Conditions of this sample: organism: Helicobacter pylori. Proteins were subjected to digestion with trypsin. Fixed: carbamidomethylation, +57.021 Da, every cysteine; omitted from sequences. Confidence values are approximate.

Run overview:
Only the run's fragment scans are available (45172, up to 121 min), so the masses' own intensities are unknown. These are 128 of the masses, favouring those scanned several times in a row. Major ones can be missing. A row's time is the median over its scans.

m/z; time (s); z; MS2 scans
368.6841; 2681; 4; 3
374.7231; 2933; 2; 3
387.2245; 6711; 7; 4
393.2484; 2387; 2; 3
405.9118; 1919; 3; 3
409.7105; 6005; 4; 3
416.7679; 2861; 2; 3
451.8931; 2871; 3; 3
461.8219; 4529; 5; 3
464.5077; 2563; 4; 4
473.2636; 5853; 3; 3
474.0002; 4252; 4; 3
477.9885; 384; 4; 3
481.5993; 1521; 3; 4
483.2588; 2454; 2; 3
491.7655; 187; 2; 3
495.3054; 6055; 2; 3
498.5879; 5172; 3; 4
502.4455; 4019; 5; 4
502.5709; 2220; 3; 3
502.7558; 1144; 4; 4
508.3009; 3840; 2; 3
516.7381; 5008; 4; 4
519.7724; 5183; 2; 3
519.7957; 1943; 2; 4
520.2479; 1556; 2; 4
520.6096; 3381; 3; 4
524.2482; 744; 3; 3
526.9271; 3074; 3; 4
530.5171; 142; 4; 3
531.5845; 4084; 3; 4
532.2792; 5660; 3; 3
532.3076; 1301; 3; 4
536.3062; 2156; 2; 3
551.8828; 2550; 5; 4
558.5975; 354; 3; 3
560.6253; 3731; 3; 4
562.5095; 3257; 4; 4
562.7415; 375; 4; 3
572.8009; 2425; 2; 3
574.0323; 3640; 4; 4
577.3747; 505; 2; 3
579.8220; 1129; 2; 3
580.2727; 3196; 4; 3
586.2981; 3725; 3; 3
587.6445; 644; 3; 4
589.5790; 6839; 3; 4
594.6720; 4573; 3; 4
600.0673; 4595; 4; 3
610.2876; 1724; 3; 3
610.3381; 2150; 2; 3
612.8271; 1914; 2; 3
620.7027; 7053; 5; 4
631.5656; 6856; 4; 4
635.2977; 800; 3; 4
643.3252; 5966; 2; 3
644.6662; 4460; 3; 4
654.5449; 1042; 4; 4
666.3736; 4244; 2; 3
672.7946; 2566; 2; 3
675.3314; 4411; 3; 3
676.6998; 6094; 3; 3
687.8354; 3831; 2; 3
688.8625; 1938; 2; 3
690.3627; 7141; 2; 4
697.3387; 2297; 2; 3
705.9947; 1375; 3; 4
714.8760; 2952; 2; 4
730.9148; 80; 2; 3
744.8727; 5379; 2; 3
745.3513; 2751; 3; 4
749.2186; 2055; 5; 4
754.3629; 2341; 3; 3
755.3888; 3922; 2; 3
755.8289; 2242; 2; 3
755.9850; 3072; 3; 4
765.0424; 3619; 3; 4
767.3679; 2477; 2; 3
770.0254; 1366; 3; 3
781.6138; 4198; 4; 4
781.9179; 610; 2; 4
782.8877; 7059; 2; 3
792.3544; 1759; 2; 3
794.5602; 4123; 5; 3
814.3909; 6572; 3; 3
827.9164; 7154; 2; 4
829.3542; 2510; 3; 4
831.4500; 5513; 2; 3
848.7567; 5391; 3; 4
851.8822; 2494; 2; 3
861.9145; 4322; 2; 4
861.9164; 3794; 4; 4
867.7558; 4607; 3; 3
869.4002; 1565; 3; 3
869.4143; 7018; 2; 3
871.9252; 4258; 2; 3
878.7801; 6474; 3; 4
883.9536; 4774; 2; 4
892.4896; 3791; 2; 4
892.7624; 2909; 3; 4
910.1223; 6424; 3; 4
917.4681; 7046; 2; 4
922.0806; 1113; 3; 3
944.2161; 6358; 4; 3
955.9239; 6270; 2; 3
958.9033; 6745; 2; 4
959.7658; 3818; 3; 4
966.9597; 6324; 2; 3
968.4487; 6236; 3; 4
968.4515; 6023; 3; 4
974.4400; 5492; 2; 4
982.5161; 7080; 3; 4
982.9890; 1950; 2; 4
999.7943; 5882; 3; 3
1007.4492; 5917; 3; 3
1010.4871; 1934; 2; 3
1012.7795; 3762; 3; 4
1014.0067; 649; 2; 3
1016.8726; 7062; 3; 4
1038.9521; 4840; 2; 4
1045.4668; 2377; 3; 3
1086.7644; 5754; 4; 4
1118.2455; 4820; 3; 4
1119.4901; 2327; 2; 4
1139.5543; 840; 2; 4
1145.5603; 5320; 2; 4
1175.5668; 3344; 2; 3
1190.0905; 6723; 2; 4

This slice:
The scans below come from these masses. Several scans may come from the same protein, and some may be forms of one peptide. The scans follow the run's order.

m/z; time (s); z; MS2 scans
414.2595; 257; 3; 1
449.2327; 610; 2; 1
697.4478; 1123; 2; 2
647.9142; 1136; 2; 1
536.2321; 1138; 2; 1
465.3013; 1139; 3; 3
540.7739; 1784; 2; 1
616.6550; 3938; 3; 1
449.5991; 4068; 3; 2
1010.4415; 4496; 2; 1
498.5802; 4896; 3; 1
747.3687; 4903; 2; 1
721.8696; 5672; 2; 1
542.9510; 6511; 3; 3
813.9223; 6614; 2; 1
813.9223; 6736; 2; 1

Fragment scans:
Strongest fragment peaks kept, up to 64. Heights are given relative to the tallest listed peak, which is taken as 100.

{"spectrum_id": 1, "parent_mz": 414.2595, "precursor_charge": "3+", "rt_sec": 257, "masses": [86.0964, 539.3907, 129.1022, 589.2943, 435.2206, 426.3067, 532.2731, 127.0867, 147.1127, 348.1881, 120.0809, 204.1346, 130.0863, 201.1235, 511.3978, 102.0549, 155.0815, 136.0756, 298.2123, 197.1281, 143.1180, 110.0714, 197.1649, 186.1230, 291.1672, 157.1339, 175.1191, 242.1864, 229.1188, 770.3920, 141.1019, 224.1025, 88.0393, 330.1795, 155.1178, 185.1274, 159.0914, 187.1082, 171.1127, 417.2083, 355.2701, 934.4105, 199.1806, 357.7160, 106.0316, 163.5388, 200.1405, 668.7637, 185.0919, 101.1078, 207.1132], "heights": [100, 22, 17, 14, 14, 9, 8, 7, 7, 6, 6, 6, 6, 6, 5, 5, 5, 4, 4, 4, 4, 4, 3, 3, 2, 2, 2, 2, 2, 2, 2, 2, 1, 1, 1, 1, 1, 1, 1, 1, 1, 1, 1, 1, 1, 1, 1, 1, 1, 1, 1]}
Putative peptide: KLIALLGPSGSGK (prob. 99%)
Protein: tRNA dimethylallyltransferase (miaA, Q9ZJJ7)
Fragment ions: 86.0964 immonium L/I; 101.1078 a1; 127.0867 int(GP-CO); 129.1022 y1-H2O; 130.0863 y1-NH3; 143.1180 int(LG-CO); 147.1127 y1; 155.0815 int(GP); 157.1339 int(IA-CO); 171.1127 int(LG); 185.0919 int(PS); 185.1274 int(IA); 186.1230 y2-H2O; 187.1082 y2-NH3; 204.1346 y2; 242.1864 b2; 291.1672 y3; 298.2123 int(LIA); 330.1795 y4-H2O; 348.1881 y4; 355.2701 b3; 417.2083 y5-H2O; 426.3067 b4; 435.2206 y5; 511.3978 a5; 532.2731 y6; 539.3907 b5; 589.2943 y7

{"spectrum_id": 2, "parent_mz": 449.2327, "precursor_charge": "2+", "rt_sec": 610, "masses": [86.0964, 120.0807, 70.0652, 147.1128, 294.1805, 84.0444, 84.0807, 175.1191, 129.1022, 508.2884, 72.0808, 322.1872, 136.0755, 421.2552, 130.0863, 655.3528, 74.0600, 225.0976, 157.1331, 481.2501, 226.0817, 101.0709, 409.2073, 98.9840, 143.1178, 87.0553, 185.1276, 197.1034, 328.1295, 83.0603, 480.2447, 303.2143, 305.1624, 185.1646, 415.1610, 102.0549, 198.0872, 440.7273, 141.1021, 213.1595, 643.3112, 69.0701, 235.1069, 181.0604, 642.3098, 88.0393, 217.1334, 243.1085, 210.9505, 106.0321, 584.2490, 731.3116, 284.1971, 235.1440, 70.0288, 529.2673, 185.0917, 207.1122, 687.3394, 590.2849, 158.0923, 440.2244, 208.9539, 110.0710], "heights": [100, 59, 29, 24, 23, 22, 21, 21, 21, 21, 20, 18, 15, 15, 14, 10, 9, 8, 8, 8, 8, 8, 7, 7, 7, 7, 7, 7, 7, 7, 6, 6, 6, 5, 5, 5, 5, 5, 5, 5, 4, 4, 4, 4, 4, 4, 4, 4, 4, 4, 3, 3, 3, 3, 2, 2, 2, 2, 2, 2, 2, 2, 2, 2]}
Putative peptide: QNFSVFR (prob. 99%)
Protein: Outer membrane beta-barrel protein (HGK51_03535, A0ABD7CC35)
Fragment ions: 72.0808 immonium V; 84.0444 immonium Q-NH3; 87.0553 immonium N; 101.0709 a1; 120.0807 immonium F; 158.0923 y1-NH3; 175.1191 y1; 225.0976 b2-H2O; 226.0817 b2-NH3; 243.1085 b2; 305.1624 y2-NH3; 322.1872 y2; 421.2552 y3; 440.2244 precursor-H2O²⁺; 508.2884 y4; 655.3528 y5

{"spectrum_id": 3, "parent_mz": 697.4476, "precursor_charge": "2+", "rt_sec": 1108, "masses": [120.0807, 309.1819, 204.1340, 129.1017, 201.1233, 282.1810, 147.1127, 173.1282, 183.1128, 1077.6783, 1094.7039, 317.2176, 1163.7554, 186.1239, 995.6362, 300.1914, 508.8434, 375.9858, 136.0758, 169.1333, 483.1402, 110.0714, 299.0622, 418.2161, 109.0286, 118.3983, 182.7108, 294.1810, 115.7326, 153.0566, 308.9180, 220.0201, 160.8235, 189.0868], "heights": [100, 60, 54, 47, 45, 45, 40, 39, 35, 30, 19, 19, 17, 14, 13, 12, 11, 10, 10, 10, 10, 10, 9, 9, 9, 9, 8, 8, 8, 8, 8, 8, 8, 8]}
Putative peptide: VTVVAARPGLIIGK (prob. 90%)
Protein: Small ribosomal subunit protein uS3 (rpsC, P56010)
Fragment ions: 129.1017 y1-H2O; 147.1127 y1; 173.1282 a2; 183.1128 b2-H2O; 186.1239 y2-H2O; 201.1233 b2; 204.1340 y2; 282.1810 b3-H2O; 300.1914 b3; 317.2176 y3; 995.6362 y10; 1077.6783 b11; 1094.7039 y11

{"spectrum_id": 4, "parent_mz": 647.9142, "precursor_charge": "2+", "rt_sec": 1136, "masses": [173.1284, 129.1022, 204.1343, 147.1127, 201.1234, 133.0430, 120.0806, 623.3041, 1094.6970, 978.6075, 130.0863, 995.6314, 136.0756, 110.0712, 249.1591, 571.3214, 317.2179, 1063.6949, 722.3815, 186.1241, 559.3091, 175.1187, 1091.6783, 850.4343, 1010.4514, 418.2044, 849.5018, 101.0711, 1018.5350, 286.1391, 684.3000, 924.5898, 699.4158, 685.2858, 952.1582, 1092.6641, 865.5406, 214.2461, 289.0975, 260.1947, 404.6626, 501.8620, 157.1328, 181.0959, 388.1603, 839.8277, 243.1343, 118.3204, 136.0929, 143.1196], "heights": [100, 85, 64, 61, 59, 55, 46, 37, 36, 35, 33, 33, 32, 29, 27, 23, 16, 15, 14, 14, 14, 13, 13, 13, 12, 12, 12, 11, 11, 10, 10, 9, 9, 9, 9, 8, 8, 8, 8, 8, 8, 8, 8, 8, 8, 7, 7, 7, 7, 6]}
Compared with scan 3, the neutral mass is about 99.07 Da lighter. The peaks in common include that scan's y1, y2, y3, y10 and y11. Moved by the same mass: that scan's b3 to 201.1234 (b2 here), b11 to 978.6075 (b10 here).
Putative peptide: TVVAARPGLIIGK (prob. 99%)
Protein: Small ribosomal subunit protein uS3 (rpsC, P56010)
Fragment ions: 129.1022 y1-H2O; 130.0863 y1-NH3; 147.1127 y1; 173.1284 a2; 186.1241 y2-H2O; 201.1234 b2; 204.1343 y2; 317.2179 y3; 924.5898 y9; 978.6075 b10; 995.6314 y10; 1063.6949 a11; 1091.6783 b11; 1094.6970 y11

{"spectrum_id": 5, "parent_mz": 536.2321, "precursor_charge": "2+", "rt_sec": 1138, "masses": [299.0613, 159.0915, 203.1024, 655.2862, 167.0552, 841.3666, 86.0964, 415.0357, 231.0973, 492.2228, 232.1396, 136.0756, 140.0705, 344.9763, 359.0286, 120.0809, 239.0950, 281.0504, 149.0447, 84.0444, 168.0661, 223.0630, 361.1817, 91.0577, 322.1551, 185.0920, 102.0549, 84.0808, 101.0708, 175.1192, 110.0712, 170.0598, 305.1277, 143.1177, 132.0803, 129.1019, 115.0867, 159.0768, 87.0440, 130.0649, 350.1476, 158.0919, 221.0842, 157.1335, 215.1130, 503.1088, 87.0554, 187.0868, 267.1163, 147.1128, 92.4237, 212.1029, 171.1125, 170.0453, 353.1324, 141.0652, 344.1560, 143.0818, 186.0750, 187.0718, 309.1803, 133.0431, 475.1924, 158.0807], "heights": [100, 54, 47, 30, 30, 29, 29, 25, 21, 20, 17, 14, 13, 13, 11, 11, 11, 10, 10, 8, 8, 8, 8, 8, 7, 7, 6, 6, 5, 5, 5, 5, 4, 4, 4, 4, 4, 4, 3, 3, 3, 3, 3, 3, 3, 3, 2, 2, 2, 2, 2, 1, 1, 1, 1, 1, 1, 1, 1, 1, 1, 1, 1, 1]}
Putative peptide: TEWYMEGR (prob. 99%)
Protein: Small ribosomal subunit protein uS3 (rpsC, P56010)
Fragment ions: 84.0444 immonium E-H2O; 102.0549 immonium E; 136.0756 immonium Y; 158.0919 y1-NH3; 159.0915 immonium W; 175.1192 y1; 203.1024 a2; 215.1130 y2-NH3; 231.0973 b2; 232.1396 y2; 344.1560 y3-NH3; 361.1817 y3; 475.1924 y4-NH3; 492.2228 y4; 655.2862 y5; 841.3666 y6

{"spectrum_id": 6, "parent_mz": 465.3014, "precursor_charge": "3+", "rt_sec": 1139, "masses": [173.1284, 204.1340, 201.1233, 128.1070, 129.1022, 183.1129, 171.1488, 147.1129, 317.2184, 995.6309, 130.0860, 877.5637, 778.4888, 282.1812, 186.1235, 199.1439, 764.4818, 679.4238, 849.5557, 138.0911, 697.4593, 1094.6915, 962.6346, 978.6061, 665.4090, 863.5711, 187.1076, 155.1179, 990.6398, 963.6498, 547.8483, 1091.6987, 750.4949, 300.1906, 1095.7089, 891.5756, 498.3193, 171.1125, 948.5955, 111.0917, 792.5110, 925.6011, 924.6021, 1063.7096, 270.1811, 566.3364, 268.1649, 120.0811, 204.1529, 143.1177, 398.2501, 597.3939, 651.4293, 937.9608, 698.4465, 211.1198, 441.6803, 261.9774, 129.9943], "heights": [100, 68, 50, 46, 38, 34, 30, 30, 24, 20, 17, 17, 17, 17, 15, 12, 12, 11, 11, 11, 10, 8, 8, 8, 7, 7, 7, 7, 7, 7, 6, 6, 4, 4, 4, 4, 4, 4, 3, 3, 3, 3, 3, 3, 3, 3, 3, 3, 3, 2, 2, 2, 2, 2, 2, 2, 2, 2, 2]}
The same neutral mass as scan 3, in a different charge state. The peaks in common include that scan's b2, b3, y1, y2, y3, y10 and y11.
Putative peptide: VTVVAARPGLIIGK (prob. 99%)
Protein: Small ribosomal subunit protein uS3 (rpsC, P56010)
Fragment ions: 129.1022 y1-H2O; 130.0860 y1-NH3; 143.1177 int(VA-CO); 147.1129 y1; 171.1125 int(VA); 171.1488 int(VV-CO); 173.1284 a2; 183.1129 b2-H2O; 186.1235 y2-H2O; 187.1076 y2-NH3; 199.1439 int(VV); 201.1233 b2; 204.1340 y2; 268.1649 int(PGL); 270.1811 int(VVA); 282.1812 b3-H2O; 300.1906 b3; 317.2184 y3; 398.2501 int(VAAR); 498.3193 y10²⁺; 547.8483 y11²⁺; 597.3939 y12²⁺; 679.4238 b7-H2O; 697.4593 y7; 924.6021 y9; 925.6011 y9 isotope; 978.6061 y10-NH3; 995.6309 y10; 1094.6915 y11

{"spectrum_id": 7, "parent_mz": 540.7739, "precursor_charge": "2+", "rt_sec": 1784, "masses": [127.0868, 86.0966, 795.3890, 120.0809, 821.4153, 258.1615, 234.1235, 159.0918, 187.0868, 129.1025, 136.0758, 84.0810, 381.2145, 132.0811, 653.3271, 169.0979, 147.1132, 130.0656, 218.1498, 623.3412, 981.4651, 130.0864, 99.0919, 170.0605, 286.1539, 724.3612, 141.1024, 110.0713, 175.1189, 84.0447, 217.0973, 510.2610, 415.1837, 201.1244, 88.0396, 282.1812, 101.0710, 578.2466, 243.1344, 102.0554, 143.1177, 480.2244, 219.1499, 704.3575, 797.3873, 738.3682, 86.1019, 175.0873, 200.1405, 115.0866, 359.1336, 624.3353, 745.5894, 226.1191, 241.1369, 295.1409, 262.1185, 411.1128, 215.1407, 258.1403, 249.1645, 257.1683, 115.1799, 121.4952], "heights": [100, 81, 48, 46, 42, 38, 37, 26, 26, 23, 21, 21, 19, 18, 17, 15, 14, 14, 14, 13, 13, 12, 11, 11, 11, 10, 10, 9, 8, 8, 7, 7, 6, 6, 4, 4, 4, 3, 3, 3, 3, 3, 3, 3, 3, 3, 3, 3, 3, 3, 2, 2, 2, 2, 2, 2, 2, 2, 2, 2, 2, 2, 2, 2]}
Putative peptide: VWGDIEYAK (prob. 99%)
Protein: Outer membrane beta-barrel protein (HGK51_03535, A0ABD7CC35)
Fragment ions: 84.0447 immonium E-H2O; 84.0810 immonium K-NH3; 86.0966 immonium L/I; 88.0396 immonium D; 102.0554 immonium E; 129.1025 y1-H2O; 130.0864 y1-NH3; 136.0758 immonium Y; 147.1132 y1; 159.0918 immonium W; 200.1405 y2-H2O; 201.1244 y2-NH3; 218.1498 y2; 258.1615 a2; 286.1539 b2; 359.1336 int(WGD); 381.2145 y3; 415.1837 int(GDIE); 510.2610 y4; 623.3412 y5; 738.3682 y6; 795.3890 y7; 981.4651 y8

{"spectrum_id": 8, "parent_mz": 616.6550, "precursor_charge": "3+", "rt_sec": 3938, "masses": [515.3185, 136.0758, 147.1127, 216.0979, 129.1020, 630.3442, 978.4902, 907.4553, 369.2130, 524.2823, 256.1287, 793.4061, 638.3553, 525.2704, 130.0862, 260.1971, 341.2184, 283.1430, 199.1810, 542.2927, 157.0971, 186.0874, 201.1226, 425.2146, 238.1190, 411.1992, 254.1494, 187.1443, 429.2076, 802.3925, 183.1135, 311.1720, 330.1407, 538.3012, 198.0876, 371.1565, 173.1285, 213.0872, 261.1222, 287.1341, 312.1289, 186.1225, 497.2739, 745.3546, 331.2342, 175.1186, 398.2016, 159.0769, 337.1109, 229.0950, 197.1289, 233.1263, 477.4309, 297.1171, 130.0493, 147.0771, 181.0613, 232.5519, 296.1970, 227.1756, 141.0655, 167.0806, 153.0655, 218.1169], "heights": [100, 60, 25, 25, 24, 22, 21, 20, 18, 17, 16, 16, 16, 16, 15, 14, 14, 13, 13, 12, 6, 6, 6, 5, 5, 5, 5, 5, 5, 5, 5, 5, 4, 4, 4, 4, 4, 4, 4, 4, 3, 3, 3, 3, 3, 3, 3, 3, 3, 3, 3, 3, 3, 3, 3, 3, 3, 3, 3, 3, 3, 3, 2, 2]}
Putative peptide: VGGNTLLSQANYDPSAIK (prob. 99%)
Protein: Outer membrane beta-barrel protein (HGK51_03535, A0ABD7CC35)
Fragment ions: 129.1020 a2; 130.0862 y1-NH3; 136.0758 immonium Y; 141.0655 int(SA-H2O); 147.1127 y1; 157.0971 b2; 159.0769 int(SA); 186.0874 int(AN); 186.1225 a3; 198.0876 int(NT-H2O); 199.1810 int(LL-CO); 201.1226 y4-NH3²⁺; 213.0872 int(DP); 216.0979 int(NT); 227.1756 int(LL); 229.0950 int(GGN); 238.1190 int(PSA-H2O); 256.1287 int(PSA); 260.1971 y2; 287.1341 int(SQA); 330.1407 int(GGNT); 331.2342 y3; 369.2130 int(PSAI); 371.1565 int(DPSA); 411.1992 b5-H2O; 429.2076 b5; 515.3185 y5; 524.2823 b6-H2O; 525.2704 b6-NH3; 542.2927 b6; 630.3442 y6; 638.3553 b7-NH3; 793.4061 y7; 907.4553 y8; 978.4902 y9

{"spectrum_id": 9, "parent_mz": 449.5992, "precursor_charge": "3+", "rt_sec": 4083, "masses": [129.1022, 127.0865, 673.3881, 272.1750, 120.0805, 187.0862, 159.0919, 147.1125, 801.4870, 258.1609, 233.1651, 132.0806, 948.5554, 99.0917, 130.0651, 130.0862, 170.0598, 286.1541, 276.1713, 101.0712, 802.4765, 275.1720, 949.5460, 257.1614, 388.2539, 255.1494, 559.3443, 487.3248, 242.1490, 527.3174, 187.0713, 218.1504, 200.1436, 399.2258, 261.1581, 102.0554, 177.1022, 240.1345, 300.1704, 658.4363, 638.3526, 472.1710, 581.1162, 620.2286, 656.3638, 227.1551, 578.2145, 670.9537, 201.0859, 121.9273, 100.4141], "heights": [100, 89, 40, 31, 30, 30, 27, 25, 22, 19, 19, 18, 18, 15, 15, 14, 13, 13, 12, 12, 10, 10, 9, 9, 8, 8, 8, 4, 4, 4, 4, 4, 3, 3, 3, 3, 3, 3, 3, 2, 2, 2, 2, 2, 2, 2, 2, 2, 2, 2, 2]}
Putative peptide: VWIFKGEVLQK (prob. 99%)
Protein: Small ribosomal subunit protein uS3 (rpsC, P56010)
Fragment ions: 101.0712 immonium Q; 102.0554 immonium E; 120.0805 immonium F; 129.1022 y1-H2O; 130.0862 y1-NH3; 147.1125 y1; 159.0919 immonium W; 257.1614 y2-H2O; 258.1609 a2; 275.1720 y2; 286.1541 b2; 300.1704 y5-NH3²⁺; 388.2539 y3; 399.2258 int(GEVL); 487.3248 y4; 656.3638 y6-NH3; 673.3881 y6; 801.4870 y7; 948.5554 y8

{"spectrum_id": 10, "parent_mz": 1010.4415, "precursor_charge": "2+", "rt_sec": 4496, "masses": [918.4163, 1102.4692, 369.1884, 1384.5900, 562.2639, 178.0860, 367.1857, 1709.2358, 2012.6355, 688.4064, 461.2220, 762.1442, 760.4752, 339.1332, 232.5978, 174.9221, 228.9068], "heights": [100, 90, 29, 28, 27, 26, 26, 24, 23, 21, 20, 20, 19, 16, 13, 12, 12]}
Putative peptide: unassigned

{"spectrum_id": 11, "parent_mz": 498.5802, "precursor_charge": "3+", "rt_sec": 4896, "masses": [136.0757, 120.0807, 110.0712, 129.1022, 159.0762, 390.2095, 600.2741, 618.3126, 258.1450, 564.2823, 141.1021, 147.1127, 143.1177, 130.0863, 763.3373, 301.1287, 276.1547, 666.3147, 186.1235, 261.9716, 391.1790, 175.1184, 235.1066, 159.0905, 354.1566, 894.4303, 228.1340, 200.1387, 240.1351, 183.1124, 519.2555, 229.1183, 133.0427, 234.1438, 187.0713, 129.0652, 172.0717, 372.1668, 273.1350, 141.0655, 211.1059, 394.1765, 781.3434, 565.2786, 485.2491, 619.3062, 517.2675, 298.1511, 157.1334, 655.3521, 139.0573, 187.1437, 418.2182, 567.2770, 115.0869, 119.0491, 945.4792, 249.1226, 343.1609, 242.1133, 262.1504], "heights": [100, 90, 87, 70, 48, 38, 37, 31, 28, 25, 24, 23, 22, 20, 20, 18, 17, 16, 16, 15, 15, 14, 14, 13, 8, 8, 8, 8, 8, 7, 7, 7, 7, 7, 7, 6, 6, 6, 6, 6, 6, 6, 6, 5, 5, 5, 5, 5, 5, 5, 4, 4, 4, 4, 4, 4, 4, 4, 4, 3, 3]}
Putative peptide: HYALDYLNIDEK (prob. 99%)
Protein: tRNA dimethylallyltransferase (miaA, Q9ZJJ7)
Fragment ions: 110.0712 immonium H; 129.1022 y1-H2O; 130.0863 y1-NH3; 136.0757 immonium Y; 147.1127 y1; 200.1387 int(LN-CO); 228.1340 int(LN); 229.1183 int(LD); 235.1066 int(YA); 258.1450 y2-H2O; 273.1350 a2; 276.1547 y2; 301.1287 b2; 343.1609 int(NID); 354.1566 b3-H2O; 372.1668 b3; 391.1790 y3; 485.2491 b4; 600.2741 b5; 618.3126 y5; 763.3373 b6

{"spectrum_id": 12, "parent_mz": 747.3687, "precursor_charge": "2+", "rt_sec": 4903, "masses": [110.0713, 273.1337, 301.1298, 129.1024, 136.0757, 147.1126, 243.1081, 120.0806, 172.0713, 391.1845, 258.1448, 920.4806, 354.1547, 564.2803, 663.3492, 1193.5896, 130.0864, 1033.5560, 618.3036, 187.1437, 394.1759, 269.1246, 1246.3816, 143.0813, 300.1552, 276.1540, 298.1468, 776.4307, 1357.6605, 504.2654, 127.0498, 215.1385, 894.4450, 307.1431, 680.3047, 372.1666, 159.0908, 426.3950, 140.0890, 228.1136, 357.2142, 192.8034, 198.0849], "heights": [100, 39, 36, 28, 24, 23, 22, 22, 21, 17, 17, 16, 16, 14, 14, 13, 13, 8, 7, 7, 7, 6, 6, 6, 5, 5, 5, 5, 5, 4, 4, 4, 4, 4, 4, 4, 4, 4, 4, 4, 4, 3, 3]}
The same neutral mass as scan 11, in a different charge state and at about the same time. Recurring here: that scan's b2, b3, y1, y2, y3 and y5.
Putative peptide: HYALDYLNIDEK (prob. 99%)
Protein: tRNA dimethylallyltransferase (miaA, Q9ZJJ7)
Fragment ions: 110.0713 immonium H; 129.1024 y1-H2O; 130.0864 y1-NH3; 136.0757 immonium Y; 147.1126 y1; 258.1448 y2-H2O; 273.1337 a2; 276.1540 y2; 300.1552 int(ALD); 301.1298 b2; 354.1547 b3-H2O; 372.1666 b3; 391.1845 y3; 504.2654 y4; 618.3036 y5; 894.4450 y7; 1193.5896 y10

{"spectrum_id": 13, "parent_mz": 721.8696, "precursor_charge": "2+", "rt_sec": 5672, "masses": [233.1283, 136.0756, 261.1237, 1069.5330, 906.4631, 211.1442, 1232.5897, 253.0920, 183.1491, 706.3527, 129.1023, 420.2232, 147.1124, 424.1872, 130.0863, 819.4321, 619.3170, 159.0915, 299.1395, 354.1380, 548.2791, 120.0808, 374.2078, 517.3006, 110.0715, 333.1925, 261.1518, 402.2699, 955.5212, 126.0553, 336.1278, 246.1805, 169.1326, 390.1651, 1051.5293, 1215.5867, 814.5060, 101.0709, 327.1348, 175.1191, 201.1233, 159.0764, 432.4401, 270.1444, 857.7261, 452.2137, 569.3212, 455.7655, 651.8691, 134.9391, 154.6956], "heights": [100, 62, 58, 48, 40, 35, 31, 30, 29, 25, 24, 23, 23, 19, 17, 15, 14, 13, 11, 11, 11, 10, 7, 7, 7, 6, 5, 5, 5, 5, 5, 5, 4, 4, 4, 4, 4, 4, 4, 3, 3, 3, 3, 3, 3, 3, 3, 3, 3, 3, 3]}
Putative peptide: IPYYSLSAQSWK (prob. 99%)
Protein: Outer membrane beta-barrel protein (HGK51_03535, A0ABD7CC35)
Fragment ions: 101.0709 immonium Q; 129.1023 y1-H2O; 130.0863 y1-NH3; 136.0756 immonium Y; 147.1124 y1; 159.0764 int(SA); 159.0915 immonium W; 183.1491 a2; 201.1233 int(SL); 211.1442 b2; 233.1283 int(PY-CO); 261.1237 int(PY); 299.1395 int(YY-CO); 327.1348 int(YY); 333.1925 y2; 374.2078 b3; 420.2232 y3; 424.1872 int(PYY); 548.2791 y4; 619.3170 y5; 706.3527 y6; 819.4321 y7; 906.4631 y8; 1051.5293 y9-H2O; 1069.5330 y9; 1215.5867 y10-NH3; 1232.5897 y10

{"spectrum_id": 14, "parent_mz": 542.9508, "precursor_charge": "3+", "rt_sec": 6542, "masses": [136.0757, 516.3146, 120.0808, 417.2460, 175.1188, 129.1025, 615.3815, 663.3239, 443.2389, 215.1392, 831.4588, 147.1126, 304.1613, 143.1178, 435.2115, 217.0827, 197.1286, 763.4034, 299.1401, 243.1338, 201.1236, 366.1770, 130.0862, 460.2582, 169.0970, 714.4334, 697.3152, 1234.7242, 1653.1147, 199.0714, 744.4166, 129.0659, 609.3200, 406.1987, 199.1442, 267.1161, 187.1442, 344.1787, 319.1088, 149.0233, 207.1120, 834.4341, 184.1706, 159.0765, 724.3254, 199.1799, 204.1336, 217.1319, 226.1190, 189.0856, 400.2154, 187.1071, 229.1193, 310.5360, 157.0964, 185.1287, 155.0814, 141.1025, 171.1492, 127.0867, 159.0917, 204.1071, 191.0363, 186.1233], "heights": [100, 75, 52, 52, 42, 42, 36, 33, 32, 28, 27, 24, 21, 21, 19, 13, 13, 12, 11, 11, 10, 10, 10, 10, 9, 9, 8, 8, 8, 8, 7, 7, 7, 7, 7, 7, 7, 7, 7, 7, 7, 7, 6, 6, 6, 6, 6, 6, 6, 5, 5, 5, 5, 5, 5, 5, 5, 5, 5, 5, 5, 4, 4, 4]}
Putative peptide: ELYYAGVSEIVVER (prob. 90%) or ELYYAGVSEVIVER (prob. 5%)
The order of two neighbouring residues is in doubt.
Protein: a variant or close relative of Small ribosomal subunit protein uS3 (rpsC, P56010)
Fragment ions (first sequence): 136.0757 immonium Y; 175.1188 y1; 215.1392 a2; 243.1338 b2; 304.1613 y2; 406.1987 b3; 615.3815 y5; 697.3152 b6; 744.4166 y6; 831.4588 y7

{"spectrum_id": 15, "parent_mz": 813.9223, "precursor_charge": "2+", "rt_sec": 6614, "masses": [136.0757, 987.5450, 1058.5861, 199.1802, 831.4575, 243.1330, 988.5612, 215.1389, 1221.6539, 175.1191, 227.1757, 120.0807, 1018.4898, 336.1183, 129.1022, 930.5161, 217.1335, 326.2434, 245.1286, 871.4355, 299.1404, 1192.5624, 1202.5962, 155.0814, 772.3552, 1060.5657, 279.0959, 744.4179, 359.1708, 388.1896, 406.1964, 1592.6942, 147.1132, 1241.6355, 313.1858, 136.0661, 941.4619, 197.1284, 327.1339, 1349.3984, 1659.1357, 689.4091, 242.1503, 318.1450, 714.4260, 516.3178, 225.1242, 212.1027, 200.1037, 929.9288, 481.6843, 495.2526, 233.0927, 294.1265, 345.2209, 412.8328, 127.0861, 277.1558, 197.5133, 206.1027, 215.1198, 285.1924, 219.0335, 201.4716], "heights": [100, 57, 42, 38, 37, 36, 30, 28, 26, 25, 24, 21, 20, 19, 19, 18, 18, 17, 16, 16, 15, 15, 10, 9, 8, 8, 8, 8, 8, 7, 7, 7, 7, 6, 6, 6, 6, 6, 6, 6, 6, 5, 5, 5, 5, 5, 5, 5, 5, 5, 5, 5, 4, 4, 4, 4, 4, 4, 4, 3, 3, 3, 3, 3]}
The same neutral mass as scan 14, in a different charge state. Shared peaks include that scan's b2, b3, y1, y6 and y7.
Putative peptide: ELYYAGVSEIVVER (prob. 99%)
Protein: a variant or close relative of Small ribosomal subunit protein uS3 (rpsC, P56010)
Fragment ions: 136.0757 immonium Y; 175.1191 y1; 215.1389 a2; 225.1242 b2-H2O; 243.1330 b2; 277.1558 int(LY); 299.1404 int(YY-CO); 327.1339 int(YY); 388.1896 b3-H2O; 406.1964 b3; 744.4179 y6; 831.4575 y7; 930.5161 y8; 987.5450 y9; 1058.5861 y10; 1221.6539 y11

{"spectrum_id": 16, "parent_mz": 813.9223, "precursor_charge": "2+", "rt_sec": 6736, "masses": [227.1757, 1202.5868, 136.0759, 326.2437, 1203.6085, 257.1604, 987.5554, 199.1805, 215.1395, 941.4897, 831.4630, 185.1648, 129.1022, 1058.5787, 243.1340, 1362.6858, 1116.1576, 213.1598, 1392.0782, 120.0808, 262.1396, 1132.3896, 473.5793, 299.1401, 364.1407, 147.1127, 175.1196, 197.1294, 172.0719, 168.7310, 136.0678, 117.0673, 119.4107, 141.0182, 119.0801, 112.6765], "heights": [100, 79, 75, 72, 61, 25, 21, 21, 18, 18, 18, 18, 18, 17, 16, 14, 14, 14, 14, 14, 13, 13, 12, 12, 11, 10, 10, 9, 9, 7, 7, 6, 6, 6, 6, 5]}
The same precursor as scan 15, but 2 min later. Recurring here: that scan's b2, y1, y7, y9 and y10.
Putative peptide: ELYYAGVSEIVVER (prob. 90%)
Protein: a variant or close relative of Small ribosomal subunit protein uS3 (rpsC, P56010)
Fragment ions: 136.0759 immonium Y; 175.1196 y1; 215.1395 a2; 243.1340 b2; 831.4630 y7; 987.5554 y9; 1058.5787 y10

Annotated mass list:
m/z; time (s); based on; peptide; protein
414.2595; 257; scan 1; KLIALLGPSGSGK; miaA
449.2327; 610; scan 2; QNFSVFR; Outer membrane beta-barrel protein (A0ABD7CC35)
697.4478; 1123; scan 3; VTVVAARPGLIIGK; rpsC
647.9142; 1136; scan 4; TVVAARPGLIIGK; rpsC
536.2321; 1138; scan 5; TEWYMEGR; rpsC
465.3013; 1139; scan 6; VTVVAARPGLIIGK; rpsC
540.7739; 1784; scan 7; VWGDIEYAK; Outer membrane beta-barrel protein (A0ABD7CC35)
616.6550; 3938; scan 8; VGGNTLLSQANYDPSAIK; Outer membrane beta-barrel protein (A0ABD7CC35)
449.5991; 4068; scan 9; VWIFKGEVLQK; rpsC
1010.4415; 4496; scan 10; unknown; -
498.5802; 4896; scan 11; HYALDYLNIDEK; miaA
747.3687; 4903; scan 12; HYALDYLNIDEK; miaA
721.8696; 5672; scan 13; IPYYSLSAQSWK; Outer membrane beta-barrel protein (A0ABD7CC35)
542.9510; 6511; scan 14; ELYYAGVSEIVVER; a variant or close relative of rpsC
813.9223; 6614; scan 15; ELYYAGVSEIVVER; a variant or close relative of rpsC
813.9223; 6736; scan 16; ELYYAGVSEIVVER; a variant or close relative of rpsC

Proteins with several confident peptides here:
- Scans 1, 11 and 12: 2 peptides of tRNA dimethylallyltransferase (miaA, Q9ZJJ7). These scans cover residues 13-25 and 69-80 of its 312 residues.
- Scans 2, 7, 8 and 13: 4 peptides of Outer membrane beta-barrel protein (HGK51_03535, A0ABD7CC35). These scans cover residues 108-116, 123-140, 261-272 and 287-293 of its 305 residues.
- Scans 3, 4, 5, 6, 9, 14, 15 and 16: 5 peptides of Small ribosomal subunit protein uS3 (rpsC, P56010) or of its close relatives.